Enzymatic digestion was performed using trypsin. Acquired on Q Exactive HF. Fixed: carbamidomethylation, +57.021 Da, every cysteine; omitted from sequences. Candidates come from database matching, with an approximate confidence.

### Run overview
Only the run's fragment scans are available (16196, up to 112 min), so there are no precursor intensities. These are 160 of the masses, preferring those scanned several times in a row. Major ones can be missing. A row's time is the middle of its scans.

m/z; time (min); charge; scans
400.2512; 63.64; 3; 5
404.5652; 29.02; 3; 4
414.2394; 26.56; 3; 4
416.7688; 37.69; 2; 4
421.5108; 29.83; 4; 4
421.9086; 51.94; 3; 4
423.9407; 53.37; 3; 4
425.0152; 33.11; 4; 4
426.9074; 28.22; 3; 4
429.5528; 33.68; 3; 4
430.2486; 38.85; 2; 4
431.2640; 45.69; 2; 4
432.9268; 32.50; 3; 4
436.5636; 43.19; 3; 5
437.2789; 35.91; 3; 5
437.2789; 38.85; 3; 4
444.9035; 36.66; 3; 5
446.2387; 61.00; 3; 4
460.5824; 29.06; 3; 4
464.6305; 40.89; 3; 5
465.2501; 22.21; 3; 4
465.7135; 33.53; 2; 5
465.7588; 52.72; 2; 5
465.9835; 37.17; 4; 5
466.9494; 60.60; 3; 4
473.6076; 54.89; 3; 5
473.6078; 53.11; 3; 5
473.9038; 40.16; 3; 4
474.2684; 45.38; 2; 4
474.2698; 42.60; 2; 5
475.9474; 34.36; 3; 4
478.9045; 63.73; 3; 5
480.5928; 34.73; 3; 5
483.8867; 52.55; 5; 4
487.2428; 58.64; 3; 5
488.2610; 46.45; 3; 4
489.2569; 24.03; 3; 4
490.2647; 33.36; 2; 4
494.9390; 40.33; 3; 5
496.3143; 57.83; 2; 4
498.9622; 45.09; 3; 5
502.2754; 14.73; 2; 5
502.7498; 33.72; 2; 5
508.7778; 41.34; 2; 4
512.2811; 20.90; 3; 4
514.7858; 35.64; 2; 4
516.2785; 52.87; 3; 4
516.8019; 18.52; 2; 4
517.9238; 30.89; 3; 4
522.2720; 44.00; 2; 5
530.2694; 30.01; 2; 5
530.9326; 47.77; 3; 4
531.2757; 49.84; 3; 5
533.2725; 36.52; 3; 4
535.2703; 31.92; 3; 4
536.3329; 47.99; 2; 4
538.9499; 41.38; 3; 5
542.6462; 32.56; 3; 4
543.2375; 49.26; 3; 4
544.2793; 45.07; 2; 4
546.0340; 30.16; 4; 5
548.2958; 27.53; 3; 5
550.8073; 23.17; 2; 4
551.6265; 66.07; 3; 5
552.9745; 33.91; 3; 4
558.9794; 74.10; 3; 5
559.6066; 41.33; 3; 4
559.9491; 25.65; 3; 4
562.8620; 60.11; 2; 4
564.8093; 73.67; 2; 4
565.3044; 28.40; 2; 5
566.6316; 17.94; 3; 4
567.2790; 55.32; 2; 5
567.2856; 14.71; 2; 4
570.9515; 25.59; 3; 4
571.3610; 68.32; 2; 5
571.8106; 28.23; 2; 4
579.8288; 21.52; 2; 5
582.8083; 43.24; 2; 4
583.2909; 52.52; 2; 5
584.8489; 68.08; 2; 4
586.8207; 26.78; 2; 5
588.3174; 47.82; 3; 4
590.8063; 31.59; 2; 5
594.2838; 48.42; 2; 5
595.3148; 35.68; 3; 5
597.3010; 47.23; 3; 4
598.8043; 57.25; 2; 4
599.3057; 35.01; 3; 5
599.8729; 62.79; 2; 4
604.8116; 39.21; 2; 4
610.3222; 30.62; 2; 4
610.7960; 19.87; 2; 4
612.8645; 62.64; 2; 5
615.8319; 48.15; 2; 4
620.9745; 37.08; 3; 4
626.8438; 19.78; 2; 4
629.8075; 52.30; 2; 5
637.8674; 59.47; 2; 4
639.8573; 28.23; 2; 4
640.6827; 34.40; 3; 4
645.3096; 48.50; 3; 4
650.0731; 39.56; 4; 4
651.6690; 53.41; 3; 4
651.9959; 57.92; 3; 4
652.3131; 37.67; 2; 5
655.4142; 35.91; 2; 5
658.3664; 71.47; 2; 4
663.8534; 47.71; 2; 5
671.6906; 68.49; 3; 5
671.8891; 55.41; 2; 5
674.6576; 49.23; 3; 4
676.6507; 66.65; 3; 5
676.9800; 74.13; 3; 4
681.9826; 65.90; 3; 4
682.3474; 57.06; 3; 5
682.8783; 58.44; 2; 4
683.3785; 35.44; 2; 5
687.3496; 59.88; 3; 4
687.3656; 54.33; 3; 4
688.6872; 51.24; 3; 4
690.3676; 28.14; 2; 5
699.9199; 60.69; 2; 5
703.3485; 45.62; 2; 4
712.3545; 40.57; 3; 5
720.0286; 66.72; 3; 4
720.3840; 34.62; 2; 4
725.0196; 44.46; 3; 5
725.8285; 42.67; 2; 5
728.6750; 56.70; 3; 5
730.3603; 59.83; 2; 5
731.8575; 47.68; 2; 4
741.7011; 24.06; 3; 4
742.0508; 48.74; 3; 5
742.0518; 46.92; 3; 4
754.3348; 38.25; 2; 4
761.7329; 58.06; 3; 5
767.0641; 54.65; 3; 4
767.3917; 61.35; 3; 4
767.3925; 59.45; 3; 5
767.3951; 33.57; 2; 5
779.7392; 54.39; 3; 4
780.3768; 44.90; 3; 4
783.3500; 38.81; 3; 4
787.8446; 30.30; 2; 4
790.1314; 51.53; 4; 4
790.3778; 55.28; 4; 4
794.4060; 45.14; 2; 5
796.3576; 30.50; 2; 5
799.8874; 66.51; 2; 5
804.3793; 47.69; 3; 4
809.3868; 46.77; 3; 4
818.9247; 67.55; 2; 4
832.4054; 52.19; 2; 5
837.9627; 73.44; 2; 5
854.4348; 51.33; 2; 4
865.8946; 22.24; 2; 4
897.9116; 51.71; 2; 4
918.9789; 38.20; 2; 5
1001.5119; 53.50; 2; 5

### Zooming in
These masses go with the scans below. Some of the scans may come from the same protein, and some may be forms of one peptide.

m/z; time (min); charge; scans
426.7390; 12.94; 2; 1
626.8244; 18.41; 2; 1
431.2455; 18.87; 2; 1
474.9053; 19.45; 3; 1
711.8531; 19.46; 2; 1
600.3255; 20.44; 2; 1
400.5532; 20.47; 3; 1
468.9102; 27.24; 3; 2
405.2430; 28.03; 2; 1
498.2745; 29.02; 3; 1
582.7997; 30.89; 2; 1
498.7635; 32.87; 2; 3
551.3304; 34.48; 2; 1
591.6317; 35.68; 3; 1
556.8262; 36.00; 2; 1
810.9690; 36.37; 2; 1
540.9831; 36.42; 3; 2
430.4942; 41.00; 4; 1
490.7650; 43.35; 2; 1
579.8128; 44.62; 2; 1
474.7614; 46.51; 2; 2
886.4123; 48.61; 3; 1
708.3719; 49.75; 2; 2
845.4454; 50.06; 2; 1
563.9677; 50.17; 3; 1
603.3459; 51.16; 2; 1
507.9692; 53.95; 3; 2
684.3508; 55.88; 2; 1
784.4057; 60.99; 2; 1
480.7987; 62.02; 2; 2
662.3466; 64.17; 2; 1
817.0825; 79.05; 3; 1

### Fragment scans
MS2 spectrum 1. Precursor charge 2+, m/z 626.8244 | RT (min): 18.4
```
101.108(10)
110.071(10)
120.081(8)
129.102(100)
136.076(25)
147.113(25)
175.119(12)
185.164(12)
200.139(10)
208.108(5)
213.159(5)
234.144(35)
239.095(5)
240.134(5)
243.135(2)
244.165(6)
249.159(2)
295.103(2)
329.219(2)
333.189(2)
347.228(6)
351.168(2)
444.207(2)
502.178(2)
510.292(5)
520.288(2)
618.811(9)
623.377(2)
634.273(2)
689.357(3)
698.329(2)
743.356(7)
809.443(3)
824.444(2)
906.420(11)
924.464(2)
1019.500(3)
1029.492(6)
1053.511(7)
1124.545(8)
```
Proposed peptide: KAEDGELYISK (0.99)
Assigned peaks:
- 147.113: y1
- 234.144: y2
- 347.228: y3
- 510.292: y4
- 623.377: y5
- 809.443: y7
- 924.464: y8
- 1053.511: y9
- 1124.545: y10
- 200.139: b2
- 444.207: b4
- 743.356: b7
- 906.420: b8
- 1019.500: b9
- 129.102: y1-H2O
- 329.219: y3-H2O
- 101.108: a1
- 243.135: internal-EL
- 136.076: immonium Y

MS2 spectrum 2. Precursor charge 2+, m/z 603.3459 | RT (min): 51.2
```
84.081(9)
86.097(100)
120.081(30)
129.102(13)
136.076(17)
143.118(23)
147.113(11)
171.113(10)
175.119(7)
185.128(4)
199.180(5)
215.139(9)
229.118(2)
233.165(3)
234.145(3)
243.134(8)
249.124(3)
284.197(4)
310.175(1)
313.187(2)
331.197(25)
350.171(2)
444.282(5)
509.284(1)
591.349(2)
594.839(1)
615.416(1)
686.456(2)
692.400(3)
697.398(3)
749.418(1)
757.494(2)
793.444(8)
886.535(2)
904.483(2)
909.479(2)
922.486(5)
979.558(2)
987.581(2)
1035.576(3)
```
Proposed peptide: GIIETTFLPSK (0.99)
Assigned peaks:
- 147.113: y1
- 234.145: y2
- 331.197: y3
- 444.282: y4
- 591.349: y5
- 692.400: y6
- 793.444: y7
- 922.486: y8
- 1035.576: y9
- 171.113: b2
- 284.197: b3
- 129.102: y1-H2O
- 313.187: y3-H2O
- 904.483: y8-H2O
- 509.284: y9-H2O++
- 143.118: a2
- 215.139: internal-IE-CO
- 243.134: internal-IE
- 249.124: internal-TF
- 350.171: internal-TTF
- 84.081: immonium K-NH3
- 86.097: immonium L/I
- 120.081: immonium F

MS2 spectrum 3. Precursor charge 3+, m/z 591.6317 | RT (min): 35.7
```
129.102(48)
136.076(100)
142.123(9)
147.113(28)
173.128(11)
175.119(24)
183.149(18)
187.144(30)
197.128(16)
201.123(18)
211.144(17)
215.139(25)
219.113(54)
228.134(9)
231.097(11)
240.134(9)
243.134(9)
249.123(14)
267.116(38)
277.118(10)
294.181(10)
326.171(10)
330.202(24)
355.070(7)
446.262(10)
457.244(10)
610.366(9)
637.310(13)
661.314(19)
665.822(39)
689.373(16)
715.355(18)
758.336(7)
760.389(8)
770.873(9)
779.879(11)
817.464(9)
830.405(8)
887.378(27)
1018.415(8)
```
Proposed peptide: LTEVGPDDEKSWLQR (0.99)
Assigned peaks:
- 175.119: y1
- 689.373: y5
- 817.464: y6
- 637.310: y10++
- 665.822: y11++
- 715.355: y12++
- 779.879: y13++
- 830.405: y14++
- 215.139: b2
- 770.873: y13-H2O++
- 197.128: b2-H2O
- 326.171: b3-H2O
- 187.144: a2
Probable co-eluting peptide: YMEDADYFK [z=2] - y1 147.113, y2 294.181, y3 457.244, y6 758.336, y7 887.378, y8 1018.415

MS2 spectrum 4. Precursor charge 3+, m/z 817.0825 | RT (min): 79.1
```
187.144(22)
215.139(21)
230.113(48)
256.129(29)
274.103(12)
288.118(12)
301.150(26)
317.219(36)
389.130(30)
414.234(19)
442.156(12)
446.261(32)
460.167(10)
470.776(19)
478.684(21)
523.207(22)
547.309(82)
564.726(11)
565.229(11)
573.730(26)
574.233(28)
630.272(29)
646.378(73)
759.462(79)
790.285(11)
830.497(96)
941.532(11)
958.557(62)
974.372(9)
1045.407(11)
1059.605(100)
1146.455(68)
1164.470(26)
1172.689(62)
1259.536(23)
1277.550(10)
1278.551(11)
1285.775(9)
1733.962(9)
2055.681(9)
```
Proposed peptide: TGDDAGDGTTTATILTQAIVTEGLK (0.99)
Assigned peaks:
- 317.219: y3
- 446.261: y4
- 547.309: y5
- 646.378: y6
- 759.462: y7
- 830.497: y8
- 958.557: y9
- 1059.605: y10
- 1172.689: y11
- 1285.775: y12
- 274.103: b3
- 389.130: b4
- 460.167: b5
- 790.285: b9
- 1164.470: b13
- 1277.550: b14
- 941.532: y9-NH3
- 470.776: y9-H2O++
- 442.156: b5-H2O
- 974.372: b11-H2O
- 1045.407: b12-H2O
- 1146.455: b13-H2O
- 1259.536: b14-H2O
- 187.144: internal-TI-CO
- 215.139: internal-TI
- 230.113: internal-TQ
- 288.118: internal-TEG
- 301.150: internal-TQA
- 414.234: internal-LTQA
- 1278.551: b14 isotope

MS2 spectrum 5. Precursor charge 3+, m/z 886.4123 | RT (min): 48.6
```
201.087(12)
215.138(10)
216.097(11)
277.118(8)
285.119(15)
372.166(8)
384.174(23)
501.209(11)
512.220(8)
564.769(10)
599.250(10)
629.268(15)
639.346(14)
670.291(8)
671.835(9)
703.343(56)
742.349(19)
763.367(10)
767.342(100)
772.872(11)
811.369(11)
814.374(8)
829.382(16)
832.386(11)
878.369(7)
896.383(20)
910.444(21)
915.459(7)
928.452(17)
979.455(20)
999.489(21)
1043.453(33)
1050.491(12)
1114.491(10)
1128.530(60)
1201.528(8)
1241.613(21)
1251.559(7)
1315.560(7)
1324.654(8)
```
Proposed peptide: AYHEQLSVAEITNSAFEPASMM[Dioxidation]AK (0.50); AYHEQLSVAEITNSAFEPASM[Dioxidation]MAK (0.35); something unlisted (0.15)
The doubt is over which residue is modified.
Assigned peaks for the leading candidate:
- 512.220: y4
- 599.250: y5
- 670.291: y6
- 767.342: y7
- 384.174: y7++
- 896.383: y8
- 1043.453: y9
- 1114.491: y10
- 1201.528: y11
- 1315.560: y12
- 372.166: b3
- 501.209: b4
- 629.268: b5
- 742.349: b6
- 829.382: b7
- 928.452: b8
- 999.489: b9
- 1128.530: b10
- 564.769: b10++
- 1241.613: b11
- 671.835: b12++
- 878.369: y8-H2O
- 811.369: b7-H2O
- 910.444: b8-H2O
- 1324.654: b12-H2O
- 763.367: b14-H2O++
- 201.087: internal-AE
- 215.138: internal-IT
- 216.097: internal-TN
- 277.118: internal-FE

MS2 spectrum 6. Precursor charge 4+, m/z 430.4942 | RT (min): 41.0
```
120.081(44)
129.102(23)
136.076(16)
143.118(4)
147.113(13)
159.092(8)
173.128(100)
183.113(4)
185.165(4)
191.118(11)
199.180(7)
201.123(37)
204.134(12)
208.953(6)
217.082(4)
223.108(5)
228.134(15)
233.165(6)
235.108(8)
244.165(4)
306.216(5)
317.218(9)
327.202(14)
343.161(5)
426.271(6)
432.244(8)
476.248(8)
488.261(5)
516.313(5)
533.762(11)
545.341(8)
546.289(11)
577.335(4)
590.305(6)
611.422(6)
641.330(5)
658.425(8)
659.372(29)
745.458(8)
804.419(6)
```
Proposed peptide: INVVILDFDEEKKR isolated at M+1 (0.99)
Assigned peaks:
- 804.419: y6
- 476.248: y7++
- 533.762: y8++
- 590.305: y9++
- 228.134: b2
- 327.202: b3
- 426.271: b4
- 120.081: immonium F

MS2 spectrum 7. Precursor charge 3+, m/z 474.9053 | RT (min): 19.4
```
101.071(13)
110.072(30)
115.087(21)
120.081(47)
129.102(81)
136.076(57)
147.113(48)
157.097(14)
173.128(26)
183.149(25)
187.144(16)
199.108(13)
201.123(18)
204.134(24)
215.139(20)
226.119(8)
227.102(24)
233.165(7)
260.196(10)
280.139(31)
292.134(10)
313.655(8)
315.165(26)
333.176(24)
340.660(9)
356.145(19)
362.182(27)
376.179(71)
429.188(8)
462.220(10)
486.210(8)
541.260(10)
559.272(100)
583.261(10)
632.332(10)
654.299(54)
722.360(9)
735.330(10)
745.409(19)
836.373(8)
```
Proposed peptide: GAYHGPAPIPEEGK (0.99)
Assigned peaks:
- 147.113: y1
- 204.134: y2
- 333.176: y3
- 462.220: y4
- 559.272: y5
- 280.139: y5++
- 429.188: b4
- 486.210: b5
- 583.261: b6
- 654.299: b7
- 376.179: b8++
- 129.102: y1-H2O
- 315.165: y3-H2O
- 541.260: y5-H2O
- 101.071: a2
- 199.108: internal-PE-CO
- 226.119: internal-GPA
- 227.102: internal-PE
- 356.145: internal-PEE
- 110.072: immonium H
- 136.076: immonium Y

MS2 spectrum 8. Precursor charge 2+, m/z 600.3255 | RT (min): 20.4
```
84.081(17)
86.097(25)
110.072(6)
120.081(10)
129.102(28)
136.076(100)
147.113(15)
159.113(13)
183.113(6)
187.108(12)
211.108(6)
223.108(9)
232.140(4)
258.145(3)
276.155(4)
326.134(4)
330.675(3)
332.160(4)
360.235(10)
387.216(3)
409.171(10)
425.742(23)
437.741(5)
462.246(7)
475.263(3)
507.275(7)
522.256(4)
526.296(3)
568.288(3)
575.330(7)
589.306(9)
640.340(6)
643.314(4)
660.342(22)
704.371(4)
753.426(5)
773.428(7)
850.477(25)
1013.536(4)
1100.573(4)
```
Proposed peptide: VSYPINHIEK (0.99)
Assigned peaks:
- 147.113: y1
- 276.155: y2
- 526.296: y4
- 640.340: y5
- 753.426: y6
- 850.477: y7
- 425.742: y7++
- 1013.536: y8
- 507.275: y8++
- 1100.573: y9
- 187.108: b2
- 129.102: y1-H2O
- 258.145: y2-H2O
- 332.160: b3-H2O
- 159.113: a2
- 462.246: internal-PINH
- 575.330: internal-PINHI
- 704.371: internal-PINHIE
- 84.081: immonium K-NH3
- 86.097: immonium L/I
- 110.072: immonium H
- 136.076: immonium Y

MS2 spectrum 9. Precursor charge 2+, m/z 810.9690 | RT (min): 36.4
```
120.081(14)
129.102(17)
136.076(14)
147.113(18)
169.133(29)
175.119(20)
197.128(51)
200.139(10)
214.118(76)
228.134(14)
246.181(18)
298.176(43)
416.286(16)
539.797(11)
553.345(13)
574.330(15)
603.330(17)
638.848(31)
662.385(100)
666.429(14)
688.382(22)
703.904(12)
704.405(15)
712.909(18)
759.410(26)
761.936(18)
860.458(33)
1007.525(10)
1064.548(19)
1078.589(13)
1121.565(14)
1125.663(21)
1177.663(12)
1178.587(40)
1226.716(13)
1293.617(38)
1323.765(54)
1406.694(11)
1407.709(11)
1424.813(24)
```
Proposed peptide: VPTPTGSTTILHAVVK (0.99)
Assigned peaks:
- 147.113: y1
- 246.181: y2
- 416.286: y4
- 553.345: y5
- 666.429: y6
- 1125.663: y11
- 1226.716: y12
- 1323.765: y13
- 662.385: y13++
- 1424.813: y14
- 712.909: y14++
- 197.128: b2
- 298.176: b3
- 603.330: b12++
- 638.848: b13++
- 688.382: b14++
- 129.102: y1-H2O
- 703.904: y14-H2O++
- 169.133: a2
- 704.405: y14-H2O++ isotope

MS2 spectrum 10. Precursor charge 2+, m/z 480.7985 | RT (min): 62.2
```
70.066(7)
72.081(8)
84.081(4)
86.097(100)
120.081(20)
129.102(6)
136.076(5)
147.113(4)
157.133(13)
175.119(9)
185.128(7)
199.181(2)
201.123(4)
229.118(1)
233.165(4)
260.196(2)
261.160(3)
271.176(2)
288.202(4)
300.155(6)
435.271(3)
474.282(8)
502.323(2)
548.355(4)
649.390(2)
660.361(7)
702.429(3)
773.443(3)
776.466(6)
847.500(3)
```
Proposed peptide: IADIIFLR (0.95)
Assigned peaks:
- 175.119: y1
- 288.202: y2
- 435.271: y3
- 548.355: y4
- 776.466: y6
- 847.500: y7
- 185.128: b2
- 300.155: b3
- 271.176: y2-NH3
- 157.133: a2
- 201.123: internal-DI-CO
- 229.118: internal-DI
- 233.165: internal-IF-CO
- 261.160: internal-IF
- 86.097: immonium L/I
- 120.081: immonium F

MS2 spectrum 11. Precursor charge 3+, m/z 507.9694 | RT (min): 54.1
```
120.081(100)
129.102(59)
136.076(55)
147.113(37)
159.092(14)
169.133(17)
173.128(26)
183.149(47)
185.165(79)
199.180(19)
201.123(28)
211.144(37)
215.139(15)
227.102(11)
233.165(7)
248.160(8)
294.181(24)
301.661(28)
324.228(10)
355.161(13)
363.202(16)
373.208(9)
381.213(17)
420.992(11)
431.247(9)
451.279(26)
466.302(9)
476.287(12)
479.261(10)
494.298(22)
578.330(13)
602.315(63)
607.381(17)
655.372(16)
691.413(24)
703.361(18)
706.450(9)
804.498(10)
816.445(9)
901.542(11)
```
Proposed peptide: VLPPVSILTPEQTK (0.90)
Assigned peaks:
- 147.113: y1
- 248.160: y2
- 602.315: y5
- 301.661: y5++
- 703.361: y6
- 816.445: y7
- 655.372: y12++
- 706.450: b7
- 129.102: y1-H2O
- 185.165: a2
- 294.181: internal-PPV
- 355.161: internal-PEQ
- 381.213: internal-PPVS
- 494.298: internal-PPVSI
- 607.381: internal-PPVSIL

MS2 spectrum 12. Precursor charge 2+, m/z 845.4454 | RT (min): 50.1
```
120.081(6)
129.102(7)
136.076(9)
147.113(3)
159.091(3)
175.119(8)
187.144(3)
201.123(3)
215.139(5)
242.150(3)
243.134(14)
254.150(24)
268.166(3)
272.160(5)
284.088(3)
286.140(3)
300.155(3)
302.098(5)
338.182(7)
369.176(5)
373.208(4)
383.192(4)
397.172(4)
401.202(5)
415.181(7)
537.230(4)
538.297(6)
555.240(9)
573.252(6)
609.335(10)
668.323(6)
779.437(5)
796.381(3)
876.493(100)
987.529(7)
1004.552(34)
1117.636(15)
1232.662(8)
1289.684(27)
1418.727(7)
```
Proposed peptide: GTLEGDIQPGLATVYR (0.99)
Assigned peaks:
- 175.119: y1
- 338.182: y2
- 538.297: y4
- 609.335: y5
- 779.437: y7
- 876.493: y8
- 1004.552: y9
- 1117.636: y10
- 1232.662: y11
- 1289.684: y12
- 1418.727: y13
- 272.160: b3
- 401.202: b4
- 573.252: b6
- 987.529: y9-NH3
- 254.150: b3-H2O
- 383.192: b4-H2O
- 555.240: b6-H2O
- 668.323: b7-H2O
- 796.381: b8-H2O
- 373.208: a4
- 187.144: internal-TL-CO
- 201.123: internal-TV
- 215.139: internal-TL
- 242.150: internal-IQ
- 243.134: internal-LE
- 268.166: internal-PGL
- 284.088: internal-EGD-H2O
- 286.140: internal-GDI
- 300.155: internal-LEG
- 302.098: internal-EGD
- 415.181: internal-LEGD
- 136.076: immonium Y

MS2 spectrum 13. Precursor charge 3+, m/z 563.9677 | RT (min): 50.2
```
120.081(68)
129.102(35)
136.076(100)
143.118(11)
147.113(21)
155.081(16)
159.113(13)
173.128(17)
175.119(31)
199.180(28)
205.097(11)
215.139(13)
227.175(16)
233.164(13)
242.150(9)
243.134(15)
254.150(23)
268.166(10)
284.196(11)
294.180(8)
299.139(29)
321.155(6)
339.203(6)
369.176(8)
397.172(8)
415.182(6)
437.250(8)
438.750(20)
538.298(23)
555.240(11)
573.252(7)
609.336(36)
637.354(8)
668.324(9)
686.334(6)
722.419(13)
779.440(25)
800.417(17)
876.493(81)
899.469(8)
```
Same neutral mass as scan 12, in a different charge state and at about the same time. Shared peaks include that scan's b6, y1, y4, y5, y7 and y8.
Proposed peptide: GTLEGDIQPGLATVYR (0.99)
Assigned peaks:
- 175.119: y1
- 437.250: y3
- 538.298: y4
- 609.336: y5
- 722.419: y6
- 779.440: y7
- 876.493: y8
- 438.750: y8++
- 573.252: b6
- 686.334: b7
- 321.155: y2-NH3
- 254.150: b3-H2O
- 555.240: b6-H2O
- 668.324: b7-H2O
- 155.081: internal-PG
- 215.139: internal-TL
- 242.150: internal-IQ
- 243.134: internal-LE
- 268.166: internal-PGL
- 339.203: internal-IQP
- 415.182: internal-LEGD
- 136.076: immonium Y

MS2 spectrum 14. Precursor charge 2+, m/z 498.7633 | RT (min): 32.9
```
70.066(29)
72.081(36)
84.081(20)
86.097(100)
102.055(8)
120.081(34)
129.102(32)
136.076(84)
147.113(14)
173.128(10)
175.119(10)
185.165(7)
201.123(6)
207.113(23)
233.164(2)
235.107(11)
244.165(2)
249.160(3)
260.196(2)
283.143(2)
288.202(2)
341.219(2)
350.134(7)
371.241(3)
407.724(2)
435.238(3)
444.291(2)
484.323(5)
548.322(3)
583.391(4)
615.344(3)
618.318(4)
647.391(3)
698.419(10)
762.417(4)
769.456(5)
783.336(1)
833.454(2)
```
Proposed peptide: YADVLLM[Oxidation]R (0.99)
Assigned peaks:
- 175.119: y1
- 435.238: y3
- 548.322: y4
- 647.391: y5
- 762.417: y6
- 833.454: y7
- 235.107: b2
- 350.134: b3
- 371.241: y3-CH4SO
- 484.323: y4-CH4SO
- 583.391: y5-CH4SO
- 698.419: y6-CH4SO
- 769.456: y7-CH4SO
- 207.113: a2
- 72.081: immonium V
- 86.097: immonium L/I
- 136.076: immonium Y

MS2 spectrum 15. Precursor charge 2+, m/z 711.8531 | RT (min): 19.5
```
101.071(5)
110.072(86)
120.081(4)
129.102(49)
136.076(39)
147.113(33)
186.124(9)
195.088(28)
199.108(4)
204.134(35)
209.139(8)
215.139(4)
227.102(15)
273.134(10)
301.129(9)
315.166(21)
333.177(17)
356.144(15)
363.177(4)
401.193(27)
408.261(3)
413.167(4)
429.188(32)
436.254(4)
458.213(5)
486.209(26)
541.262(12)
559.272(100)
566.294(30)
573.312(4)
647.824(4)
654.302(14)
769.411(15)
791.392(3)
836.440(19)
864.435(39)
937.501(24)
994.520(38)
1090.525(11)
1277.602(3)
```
Same neutral mass as scan 7, at another charge and at about the same time. The peaks in common include scan 7's b4, b5, b7, y1, y2, y3 and y5.
Proposed peptide: GAYHGPAPIPEEGK (0.99)
Assigned peaks:
- 147.113: y1
- 204.134: y2
- 333.177: y3
- 559.272: y5
- 769.411: y7
- 937.501: y9
- 994.520: y10
- 566.294: y11++
- 647.824: y12++
- 429.188: b4
- 486.209: b5
- 654.302: b7
- 864.435: b9
- 1090.525: b11
- 129.102: y1-H2O
- 186.124: y2-H2O
- 315.166: y3-H2O
- 541.262: y5-H2O
- 101.071: a2
- 401.193: a4
- 458.213: a5
- 836.440: a9
- 195.088: internal-HG
- 199.108: internal-PE-CO
- 227.102: internal-PE
- 273.134: internal-YH-CO
- 301.129: internal-YH
- 356.144: internal-PEE
- 363.177: internal-HGPA
- 413.167: internal-PEEG
- 110.072: immonium H
- 136.076: immonium Y

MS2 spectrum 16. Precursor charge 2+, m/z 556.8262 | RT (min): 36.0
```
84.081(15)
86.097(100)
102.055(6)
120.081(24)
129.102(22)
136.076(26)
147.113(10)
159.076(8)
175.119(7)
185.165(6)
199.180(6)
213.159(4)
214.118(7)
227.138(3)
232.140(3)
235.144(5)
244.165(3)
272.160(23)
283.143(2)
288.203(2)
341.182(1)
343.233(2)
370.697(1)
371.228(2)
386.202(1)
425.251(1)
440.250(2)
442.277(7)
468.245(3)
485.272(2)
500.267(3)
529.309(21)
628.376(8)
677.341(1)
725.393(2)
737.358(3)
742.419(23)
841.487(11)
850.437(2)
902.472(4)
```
Proposed peptide: SGILNVSPIGR (0.95)
Assigned peaks:
- 175.119: y1
- 232.140: y2
- 442.277: y4
- 529.309: y5
- 628.376: y6
- 742.419: y7
- 371.228: b4
- 485.272: b5
- 425.251: y4-NH3
- 725.393: y7-NH3
- 468.245: b5-NH3
- 343.233: a4
- 214.118: internal-NV
- 86.097: immonium L/I

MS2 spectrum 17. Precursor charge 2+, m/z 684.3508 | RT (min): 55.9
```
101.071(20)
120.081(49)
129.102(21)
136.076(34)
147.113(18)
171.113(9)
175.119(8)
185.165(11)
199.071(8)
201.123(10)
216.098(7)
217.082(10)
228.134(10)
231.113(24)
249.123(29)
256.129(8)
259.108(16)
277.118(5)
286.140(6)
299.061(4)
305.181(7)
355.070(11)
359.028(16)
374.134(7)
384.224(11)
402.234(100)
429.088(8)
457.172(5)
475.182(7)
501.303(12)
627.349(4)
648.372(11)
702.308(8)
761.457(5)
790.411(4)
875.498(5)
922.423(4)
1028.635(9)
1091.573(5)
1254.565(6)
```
Proposed peptide: EFDTNLFVPGTK (0.90)
Assigned peaks:
- 147.113: y1
- 305.181: y3
- 402.234: y4
- 501.303: y5
- 648.372: y6
- 761.457: y7
- 875.498: y8
- 1091.573: y10
- 277.118: b2
- 129.102: y1-H2O
- 384.224: y4-H2O
- 259.108: b2-H2O
- 374.134: b3-H2O
- 475.182: b4-H2O
- 702.308: b6-H2O
- 249.123: a2
- 199.071: internal-DT-H2O
- 216.098: internal-TN
- 217.082: internal-DT
- 228.134: internal-NL
- 256.129: internal-PGT
- 120.081: immonium F

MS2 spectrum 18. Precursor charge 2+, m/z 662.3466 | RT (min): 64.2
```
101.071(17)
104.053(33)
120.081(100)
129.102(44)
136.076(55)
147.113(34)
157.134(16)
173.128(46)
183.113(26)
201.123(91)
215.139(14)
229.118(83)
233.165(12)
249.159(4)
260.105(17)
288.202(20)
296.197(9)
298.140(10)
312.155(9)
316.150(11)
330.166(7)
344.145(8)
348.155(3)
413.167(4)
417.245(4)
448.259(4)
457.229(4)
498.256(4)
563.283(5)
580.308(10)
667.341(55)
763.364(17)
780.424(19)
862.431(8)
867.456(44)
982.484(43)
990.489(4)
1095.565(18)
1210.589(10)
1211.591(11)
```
Proposed peptide: IDLDSLSYELR (0.99)
Assigned peaks:
- 288.202: y2
- 417.245: y3
- 580.308: y4
- 667.341: y5
- 780.424: y6
- 867.456: y7
- 982.484: y8
- 1095.565: y9
- 1210.589: y10
- 229.118: b2
- 457.229: b4
- 563.283: y4-NH3
- 201.123: a2
- 298.140: internal-LDS-H2O
- 316.150: internal-LDS
- 344.145: internal-DLD
- 136.076: immonium Y
- 1211.591: y10 isotope

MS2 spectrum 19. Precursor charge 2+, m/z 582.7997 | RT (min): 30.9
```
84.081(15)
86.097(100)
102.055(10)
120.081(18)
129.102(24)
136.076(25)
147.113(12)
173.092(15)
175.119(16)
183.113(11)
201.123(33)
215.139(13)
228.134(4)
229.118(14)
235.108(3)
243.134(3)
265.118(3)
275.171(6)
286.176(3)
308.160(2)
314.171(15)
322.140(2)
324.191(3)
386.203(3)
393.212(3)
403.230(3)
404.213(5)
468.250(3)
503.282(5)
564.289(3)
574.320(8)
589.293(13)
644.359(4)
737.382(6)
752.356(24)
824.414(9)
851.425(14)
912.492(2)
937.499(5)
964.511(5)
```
Proposed peptide: AEIVYGEIDR (0.99)
Assigned peaks:
- 175.119: y1
- 403.230: y3
- 589.293: y5
- 752.356: y6
- 851.425: y7
- 964.511: y8
- 314.171: b3
- 386.203: y3-NH3
- 173.092: a2
- 286.176: a3
- 215.139: internal-EI-CO
- 243.134: internal-EI
- 86.097: immonium L/I
- 102.055: immonium E
- 136.076: immonium Y
Probable co-eluting peptide: EVLSYAVEAGK [z=2] - y1 147.113, b2 229.118, y3 275.171, y4 404.213, y5 503.282, y6 574.320, y7 737.382, y8 824.414, y9 937.499

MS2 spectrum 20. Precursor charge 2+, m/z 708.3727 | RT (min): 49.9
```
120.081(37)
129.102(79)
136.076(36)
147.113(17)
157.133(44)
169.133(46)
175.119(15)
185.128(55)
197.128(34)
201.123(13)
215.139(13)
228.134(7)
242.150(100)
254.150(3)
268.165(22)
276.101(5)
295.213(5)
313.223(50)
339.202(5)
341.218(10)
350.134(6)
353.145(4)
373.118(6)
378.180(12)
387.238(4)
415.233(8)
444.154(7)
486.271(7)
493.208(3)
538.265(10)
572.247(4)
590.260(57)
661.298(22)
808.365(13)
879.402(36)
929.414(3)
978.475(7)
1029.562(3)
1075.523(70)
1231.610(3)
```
Proposed peptide: ALGVPVAFAPDCAK (0.99)
Assigned peaks:
- 147.113: y1
- 378.180: y3
- 493.208: y4
- 590.260: y5
- 661.298: y6
- 808.365: y7
- 879.402: y8
- 978.475: y9
- 1075.523: y10
- 538.265: y10++
- 1231.610: y12
- 185.128: b2
- 242.150: b3
- 341.218: b4
- 129.102: y1-H2O
- 201.123: y2-NH3
- 572.247: y5-H2O
- 157.133: a2
- 313.223: a4
- 169.133: internal-VP-CO
- 197.128: internal-VP
- 254.150: internal-GVP
- 268.165: internal-PVA
- 373.118: internal-PDC
- 415.233: internal-PVAF
- 444.154: internal-APDC
- 486.271: internal-PVAFA
- 120.081: immonium F

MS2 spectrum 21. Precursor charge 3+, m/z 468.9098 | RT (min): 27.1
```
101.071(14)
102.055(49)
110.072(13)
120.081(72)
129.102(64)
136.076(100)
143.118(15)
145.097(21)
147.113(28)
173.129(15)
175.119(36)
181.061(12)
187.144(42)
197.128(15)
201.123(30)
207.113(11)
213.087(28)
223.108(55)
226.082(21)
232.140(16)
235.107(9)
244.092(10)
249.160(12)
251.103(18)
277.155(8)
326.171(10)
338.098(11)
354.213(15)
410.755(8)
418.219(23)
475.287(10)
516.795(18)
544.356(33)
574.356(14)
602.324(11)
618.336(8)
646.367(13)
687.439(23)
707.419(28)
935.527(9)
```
Proposed peptide: ENEPDIYGAIKR (0.99)
Assigned peaks:
- 175.119: y1
- 544.356: y5
- 707.419: y6
- 354.213: y6++
- 410.755: y7++
- 935.527: y8
- 516.795: y9++
- 244.092: b2
- 226.082: b2-H2O
- 102.055: a1
- 326.171: internal-PDI
- 136.076: immonium Y

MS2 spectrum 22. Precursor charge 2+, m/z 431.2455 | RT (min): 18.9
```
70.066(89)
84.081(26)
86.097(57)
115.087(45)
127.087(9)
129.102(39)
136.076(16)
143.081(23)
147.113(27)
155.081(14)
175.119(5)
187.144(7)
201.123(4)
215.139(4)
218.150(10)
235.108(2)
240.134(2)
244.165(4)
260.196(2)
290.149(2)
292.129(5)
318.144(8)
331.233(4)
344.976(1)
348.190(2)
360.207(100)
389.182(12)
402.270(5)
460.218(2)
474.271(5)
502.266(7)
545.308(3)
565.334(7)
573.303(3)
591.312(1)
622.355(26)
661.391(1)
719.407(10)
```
Proposed peptide: AAPGYIAAK (0.99)
Assigned peaks:
- 147.113: y1
- 218.150: y2
- 402.270: y4
- 565.334: y5
- 622.355: y6
- 719.407: y7
- 360.207: y7++
- 143.081: b2
- 240.134: b3
- 460.218: b5
- 573.303: b6
- 129.102: y1-H2O
- 201.123: y2-NH3
- 115.087: a2
- 545.308: a6
- 127.087: internal-PG-CO
- 155.081: internal-PG
- 318.144: internal-PGY
- 348.190: internal-YIA
- 389.182: internal-APGY
- 502.266: internal-PGYIA
- 70.066: immonium P
- 84.081: immonium K-NH3
- 86.097: immonium L/I
- 136.076: immonium Y

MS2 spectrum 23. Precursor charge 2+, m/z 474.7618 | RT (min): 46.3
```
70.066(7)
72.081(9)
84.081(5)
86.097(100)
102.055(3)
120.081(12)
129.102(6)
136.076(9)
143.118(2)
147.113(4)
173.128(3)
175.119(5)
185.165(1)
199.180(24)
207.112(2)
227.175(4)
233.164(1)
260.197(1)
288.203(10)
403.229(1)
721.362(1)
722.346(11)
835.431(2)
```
Proposed peptide: LIFGDDIR (0.80); something unlisted (0.20)
Assigned peaks:
- 175.119: y1
- 288.203: y2
- 403.229: y3
- 722.346: y6
- 835.431: y7
- 227.175: b2
- 199.180: a2
- 86.097: immonium L/I
- 120.081: immonium F

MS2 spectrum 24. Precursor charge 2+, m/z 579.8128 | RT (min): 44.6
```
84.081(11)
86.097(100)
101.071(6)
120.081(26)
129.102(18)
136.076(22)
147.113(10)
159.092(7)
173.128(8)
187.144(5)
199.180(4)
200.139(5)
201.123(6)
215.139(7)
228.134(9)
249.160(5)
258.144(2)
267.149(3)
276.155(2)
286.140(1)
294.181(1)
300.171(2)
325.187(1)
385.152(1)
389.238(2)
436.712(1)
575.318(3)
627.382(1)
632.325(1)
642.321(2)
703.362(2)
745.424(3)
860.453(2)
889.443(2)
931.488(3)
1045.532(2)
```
Proposed peptide: INADGIWLEK (0.99)
Assigned peaks:
- 147.113: y1
- 276.155: y2
- 389.238: y3
- 575.318: y4
- 745.424: y6
- 860.453: y7
- 931.488: y8
- 1045.532: y9
- 228.134: b2
- 129.102: y1-H2O
- 258.144: y2-H2O
- 200.139: a2
- 286.140: internal-DGI
- 300.171: internal-IW
- 84.081: immonium K-NH3
- 86.097: immonium L/I
- 159.092: immonium W

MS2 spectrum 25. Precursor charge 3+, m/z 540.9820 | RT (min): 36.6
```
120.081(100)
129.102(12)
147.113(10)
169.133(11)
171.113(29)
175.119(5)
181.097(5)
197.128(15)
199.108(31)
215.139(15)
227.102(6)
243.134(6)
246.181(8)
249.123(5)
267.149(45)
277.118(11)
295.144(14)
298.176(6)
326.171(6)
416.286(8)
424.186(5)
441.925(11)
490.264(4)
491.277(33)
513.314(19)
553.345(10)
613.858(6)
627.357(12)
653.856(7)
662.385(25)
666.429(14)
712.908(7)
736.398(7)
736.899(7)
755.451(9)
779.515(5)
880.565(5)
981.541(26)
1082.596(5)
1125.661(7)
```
Same neutral mass as scan 9, in a different charge state and at about the same time. Recurring here: scan 9's y1, y2, y4, y5, y6, y11, y13++ and y14++.
Proposed peptide: VPTPTGSTTILHAVVK (0.99)
Assigned peaks:
- 147.113: y1
- 246.181: y2
- 416.286: y4
- 553.345: y5
- 666.429: y6
- 779.515: y7
- 880.565: y8
- 1125.661: y11
- 613.858: y12++
- 662.385: y13++
- 441.925: y13+++
- 712.908: y14++
- 197.128: b2
- 298.176: b3
- 129.102: y1-H2O
- 169.133: a2
Probable co-eluting peptide: FFEITPEKNPQLR [z=3] - y1 175.119, b2 295.144, b3 424.186, y4 513.314, y5 627.357, y6 755.451, y8 981.541, y9 1082.596

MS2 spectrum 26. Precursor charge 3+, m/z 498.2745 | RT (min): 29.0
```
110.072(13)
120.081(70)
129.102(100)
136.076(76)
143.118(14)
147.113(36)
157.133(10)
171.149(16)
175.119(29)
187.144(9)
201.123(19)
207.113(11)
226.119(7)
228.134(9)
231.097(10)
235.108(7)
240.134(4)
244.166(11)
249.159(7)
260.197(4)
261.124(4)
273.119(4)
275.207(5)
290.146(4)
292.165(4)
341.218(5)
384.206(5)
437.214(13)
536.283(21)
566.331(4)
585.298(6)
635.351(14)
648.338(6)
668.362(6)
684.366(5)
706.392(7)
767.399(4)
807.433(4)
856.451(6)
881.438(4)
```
Proposed peptide: KAQEAGVTAVVFDR isolated at M+2 (0.99)
Assigned peaks:
- 175.119: y1
- 290.146: y2
- 437.214: y3
- 536.283: y4
- 635.351: y5
- 706.392: y6
- 807.433: y7
- 585.298: b6
- 684.366: b7
- 856.451: b9
- 273.119: y2-NH3
- 767.399: b8-H2O
- 384.206: b8-H2O++
- 228.134: internal-AGV
- 120.081: immonium F

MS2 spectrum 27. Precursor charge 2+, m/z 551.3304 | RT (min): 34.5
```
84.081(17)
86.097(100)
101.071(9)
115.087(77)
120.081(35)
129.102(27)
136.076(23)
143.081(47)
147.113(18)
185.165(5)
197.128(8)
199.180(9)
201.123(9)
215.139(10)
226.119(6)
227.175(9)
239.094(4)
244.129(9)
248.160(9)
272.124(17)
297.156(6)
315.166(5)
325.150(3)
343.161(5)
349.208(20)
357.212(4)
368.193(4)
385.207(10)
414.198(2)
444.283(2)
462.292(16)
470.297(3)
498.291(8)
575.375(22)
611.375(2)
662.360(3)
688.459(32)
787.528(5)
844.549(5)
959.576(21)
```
Proposed peptide: AAN[Deamidated]GVIIITTK (0.95)
Assigned peaks:
- 147.113: y1
- 248.160: y2
- 349.208: y3
- 462.292: y4
- 575.375: y5
- 688.459: y6
- 787.528: y7
- 844.549: y8
- 959.576: y9
- 143.081: b2
- 414.198: b5
- 129.102: y1-H2O
- 444.283: y4-H2O
- 115.087: a2
- 197.128: internal-IT-H2O
- 199.180: internal-II-CO
- 215.139: internal-IT
- 227.175: internal-II
- 272.124: internal-N[Deamidated]GV
- 343.161: internal-AN[Deamidated]GV
- 385.207: internal-N[Deamidated]GVI
- 84.081: immonium K-NH3
- 86.097: immonium L/I

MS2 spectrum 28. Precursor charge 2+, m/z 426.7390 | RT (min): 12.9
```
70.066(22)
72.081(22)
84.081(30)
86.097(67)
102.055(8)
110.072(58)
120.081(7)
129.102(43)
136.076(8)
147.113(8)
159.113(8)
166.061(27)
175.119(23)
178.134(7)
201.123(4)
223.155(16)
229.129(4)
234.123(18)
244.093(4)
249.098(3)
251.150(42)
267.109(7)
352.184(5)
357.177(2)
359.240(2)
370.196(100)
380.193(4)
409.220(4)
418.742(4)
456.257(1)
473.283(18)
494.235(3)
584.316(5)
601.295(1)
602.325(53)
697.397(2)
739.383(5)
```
Proposed peptide: LHENIAR (0.99)
Assigned peaks:
- 175.119: y1
- 359.240: y3
- 473.283: y4
- 602.325: y5
- 739.383: y6
- 370.196: y6++
- 251.150: b2
- 380.193: b3
- 494.235: b4
- 229.129: y2-NH3
- 456.257: y4-NH3
- 584.316: y5-H2O
- 223.155: a2
- 244.093: internal-EN
- 249.098: internal-HE-H2O
- 267.109: internal-HE
- 357.177: internal-ENI
- 86.097: immonium L/I
- 102.055: immonium E
- 110.072: immonium H

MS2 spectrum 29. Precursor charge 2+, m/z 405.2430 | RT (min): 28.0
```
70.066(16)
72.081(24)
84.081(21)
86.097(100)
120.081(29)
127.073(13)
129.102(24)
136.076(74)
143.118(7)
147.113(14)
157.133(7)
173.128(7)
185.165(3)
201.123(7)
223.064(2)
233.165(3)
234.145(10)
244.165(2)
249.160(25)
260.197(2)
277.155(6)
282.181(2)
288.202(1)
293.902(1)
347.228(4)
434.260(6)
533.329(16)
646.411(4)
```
Proposed peptide: YLVSLSK (0.99)
Assigned peaks:
- 147.113: y1
- 234.145: y2
- 347.228: y3
- 434.260: y4
- 533.329: y5
- 646.411: y6
- 277.155: b2
- 129.102: y1-H2O
- 249.160: a2
- 173.128: internal-SL-CO
- 201.123: internal-SL
- 72.081: immonium V
- 84.081: immonium K-NH3
- 86.097: immonium L/I
- 136.076: immonium Y

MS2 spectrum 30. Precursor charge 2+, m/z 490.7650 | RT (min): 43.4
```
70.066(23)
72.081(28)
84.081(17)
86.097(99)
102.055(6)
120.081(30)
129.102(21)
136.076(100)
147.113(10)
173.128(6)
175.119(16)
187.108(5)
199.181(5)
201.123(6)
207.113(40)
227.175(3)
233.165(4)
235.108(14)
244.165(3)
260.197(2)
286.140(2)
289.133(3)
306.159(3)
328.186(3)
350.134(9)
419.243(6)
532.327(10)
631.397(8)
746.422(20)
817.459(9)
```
Against scan 14, the neutral mass is about 16.00 Da lighter. The peaks in common include scan 14's b2, b3 and y1. Moved by the same mass: scan 14's y3 to 419.243, y4 to 532.327, y5 to 631.397, y6 to 746.422, y7 to 817.459.
Proposed peptide: YADVLLMR (0.99)
Assigned peaks:
- 175.119: y1
- 306.159: y2
- 419.243: y3
- 532.327: y4
- 631.397: y5
- 746.422: y6
- 817.459: y7
- 235.108: b2
- 350.134: b3
- 289.133: y2-NH3
- 207.113: a2
- 199.181: internal-LL-CO
- 227.175: internal-LL
- 286.140: internal-ADV
- 328.186: internal-DVL
- 72.081: immonium V
- 86.097: immonium L/I
- 136.076: immonium Y

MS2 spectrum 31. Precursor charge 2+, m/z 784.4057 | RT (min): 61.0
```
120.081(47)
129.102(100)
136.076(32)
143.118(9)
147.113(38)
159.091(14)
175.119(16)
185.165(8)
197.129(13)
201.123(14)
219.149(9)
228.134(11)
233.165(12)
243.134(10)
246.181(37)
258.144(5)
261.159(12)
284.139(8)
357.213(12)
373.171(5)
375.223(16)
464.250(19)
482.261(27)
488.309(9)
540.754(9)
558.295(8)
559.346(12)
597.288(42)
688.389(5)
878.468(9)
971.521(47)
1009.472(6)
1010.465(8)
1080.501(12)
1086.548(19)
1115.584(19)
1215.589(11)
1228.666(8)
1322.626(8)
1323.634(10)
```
Proposed peptide: [Gln->pyro-Glu]-QLKEDPWEAIEVK (0.99)
Assigned peaks:
- 147.113: y1
- 246.181: y2
- 375.223: y3
- 488.309: y4
- 559.346: y5
- 688.389: y6
- 971.521: y8
- 1086.548: y9
- 1215.589: y10
- 482.261: b4
- 597.288: b5
- 1009.472: b8
- 1080.501: b9
- 540.754: b9++
- 1322.626: b11
- 129.102: y1-H2O
- 357.213: y3-H2O
- 464.250: b4-H2O
- 197.129: a2
- 243.134: internal-IE
- 258.144: internal-KE
- 284.139: internal-PW
- 373.171: internal-KED
- 159.091: immonium W
- 1323.634: b11 isotope

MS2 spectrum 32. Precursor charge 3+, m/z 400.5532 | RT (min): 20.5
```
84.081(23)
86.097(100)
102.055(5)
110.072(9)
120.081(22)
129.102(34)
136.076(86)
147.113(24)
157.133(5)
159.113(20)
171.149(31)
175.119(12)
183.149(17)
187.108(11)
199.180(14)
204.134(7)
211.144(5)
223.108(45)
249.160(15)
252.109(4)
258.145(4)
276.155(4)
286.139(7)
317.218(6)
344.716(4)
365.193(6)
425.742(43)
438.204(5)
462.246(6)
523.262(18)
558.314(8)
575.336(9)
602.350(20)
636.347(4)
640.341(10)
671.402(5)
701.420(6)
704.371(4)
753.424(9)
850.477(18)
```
Same neutral mass as scan 8, in a different charge state and at about the same time. The peaks in common include that scan's b2, y1, y2, y5, y6, y7 and y7++.
Proposed peptide: VSYPINHIEK (0.99)
Assigned peaks:
- 147.113: y1
- 276.155: y2
- 640.341: y5
- 753.424: y6
- 850.477: y7
- 425.742: y7++
- 187.108: b2
- 129.102: y1-H2O
- 258.145: y2-H2O
- 159.113: a2
- 183.149: internal-PI-CO
- 211.144: internal-PI
- 252.109: internal-NH
- 365.193: internal-INH
- 462.246: internal-PINH
- 704.371: internal-PINHIE
- 84.081: immonium K-NH3
- 86.097: immonium L/I
- 102.055: immonium E
- 110.072: immonium H
- 136.076: immonium Y

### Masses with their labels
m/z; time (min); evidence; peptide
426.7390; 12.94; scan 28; LHENIAR
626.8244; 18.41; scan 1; KAEDGELYISK
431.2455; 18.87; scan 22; AAPGYIAAK
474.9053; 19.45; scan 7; GAYHGPAPIPEEGK
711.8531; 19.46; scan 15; GAYHGPAPIPEEGK
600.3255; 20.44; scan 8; VSYPINHIEK
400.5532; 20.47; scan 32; VSYPINHIEK
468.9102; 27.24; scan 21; ENEPDIYGAIKR
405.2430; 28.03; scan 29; YLVSLSK
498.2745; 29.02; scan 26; KAQEAGVTAVVFDR isolated at M+2
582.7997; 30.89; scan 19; AEIVYGEIDR
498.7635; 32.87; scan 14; YADVLLM[Oxidation]R
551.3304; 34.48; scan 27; AAN[Deamidated]GVIIITTK
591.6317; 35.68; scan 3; LTEVGPDDEKSWLQR
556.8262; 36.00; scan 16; SGILNVSPIGR
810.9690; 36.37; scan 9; VPTPTGSTTILHAVVK
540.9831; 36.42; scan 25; VPTPTGSTTILHAVVK
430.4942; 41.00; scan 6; INVVILDFDEEKKR isolated at M+1
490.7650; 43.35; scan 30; YADVLLMR
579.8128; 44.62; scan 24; INADGIWLEK
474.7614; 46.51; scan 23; LIFGDDIR (uncertain)
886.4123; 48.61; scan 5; AYHEQLSVAEITNSAFEPASMM[Dioxidation]AK (site uncertain)
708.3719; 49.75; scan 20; ALGVPVAFAPDCAK
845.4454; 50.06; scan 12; GTLEGDIQPGLATVYR
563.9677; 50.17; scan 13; GTLEGDIQPGLATVYR
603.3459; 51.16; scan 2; GIIETTFLPSK
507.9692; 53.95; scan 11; VLPPVSILTPEQTK
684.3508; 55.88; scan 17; EFDTNLFVPGTK
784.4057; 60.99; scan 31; [Gln->pyro-Glu]-QLKEDPWEAIEVK
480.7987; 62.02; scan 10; IADIIFLR
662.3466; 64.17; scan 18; IDLDSLSYELR
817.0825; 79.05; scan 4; TGDDAGDGTTTATILTQAIVTEGLK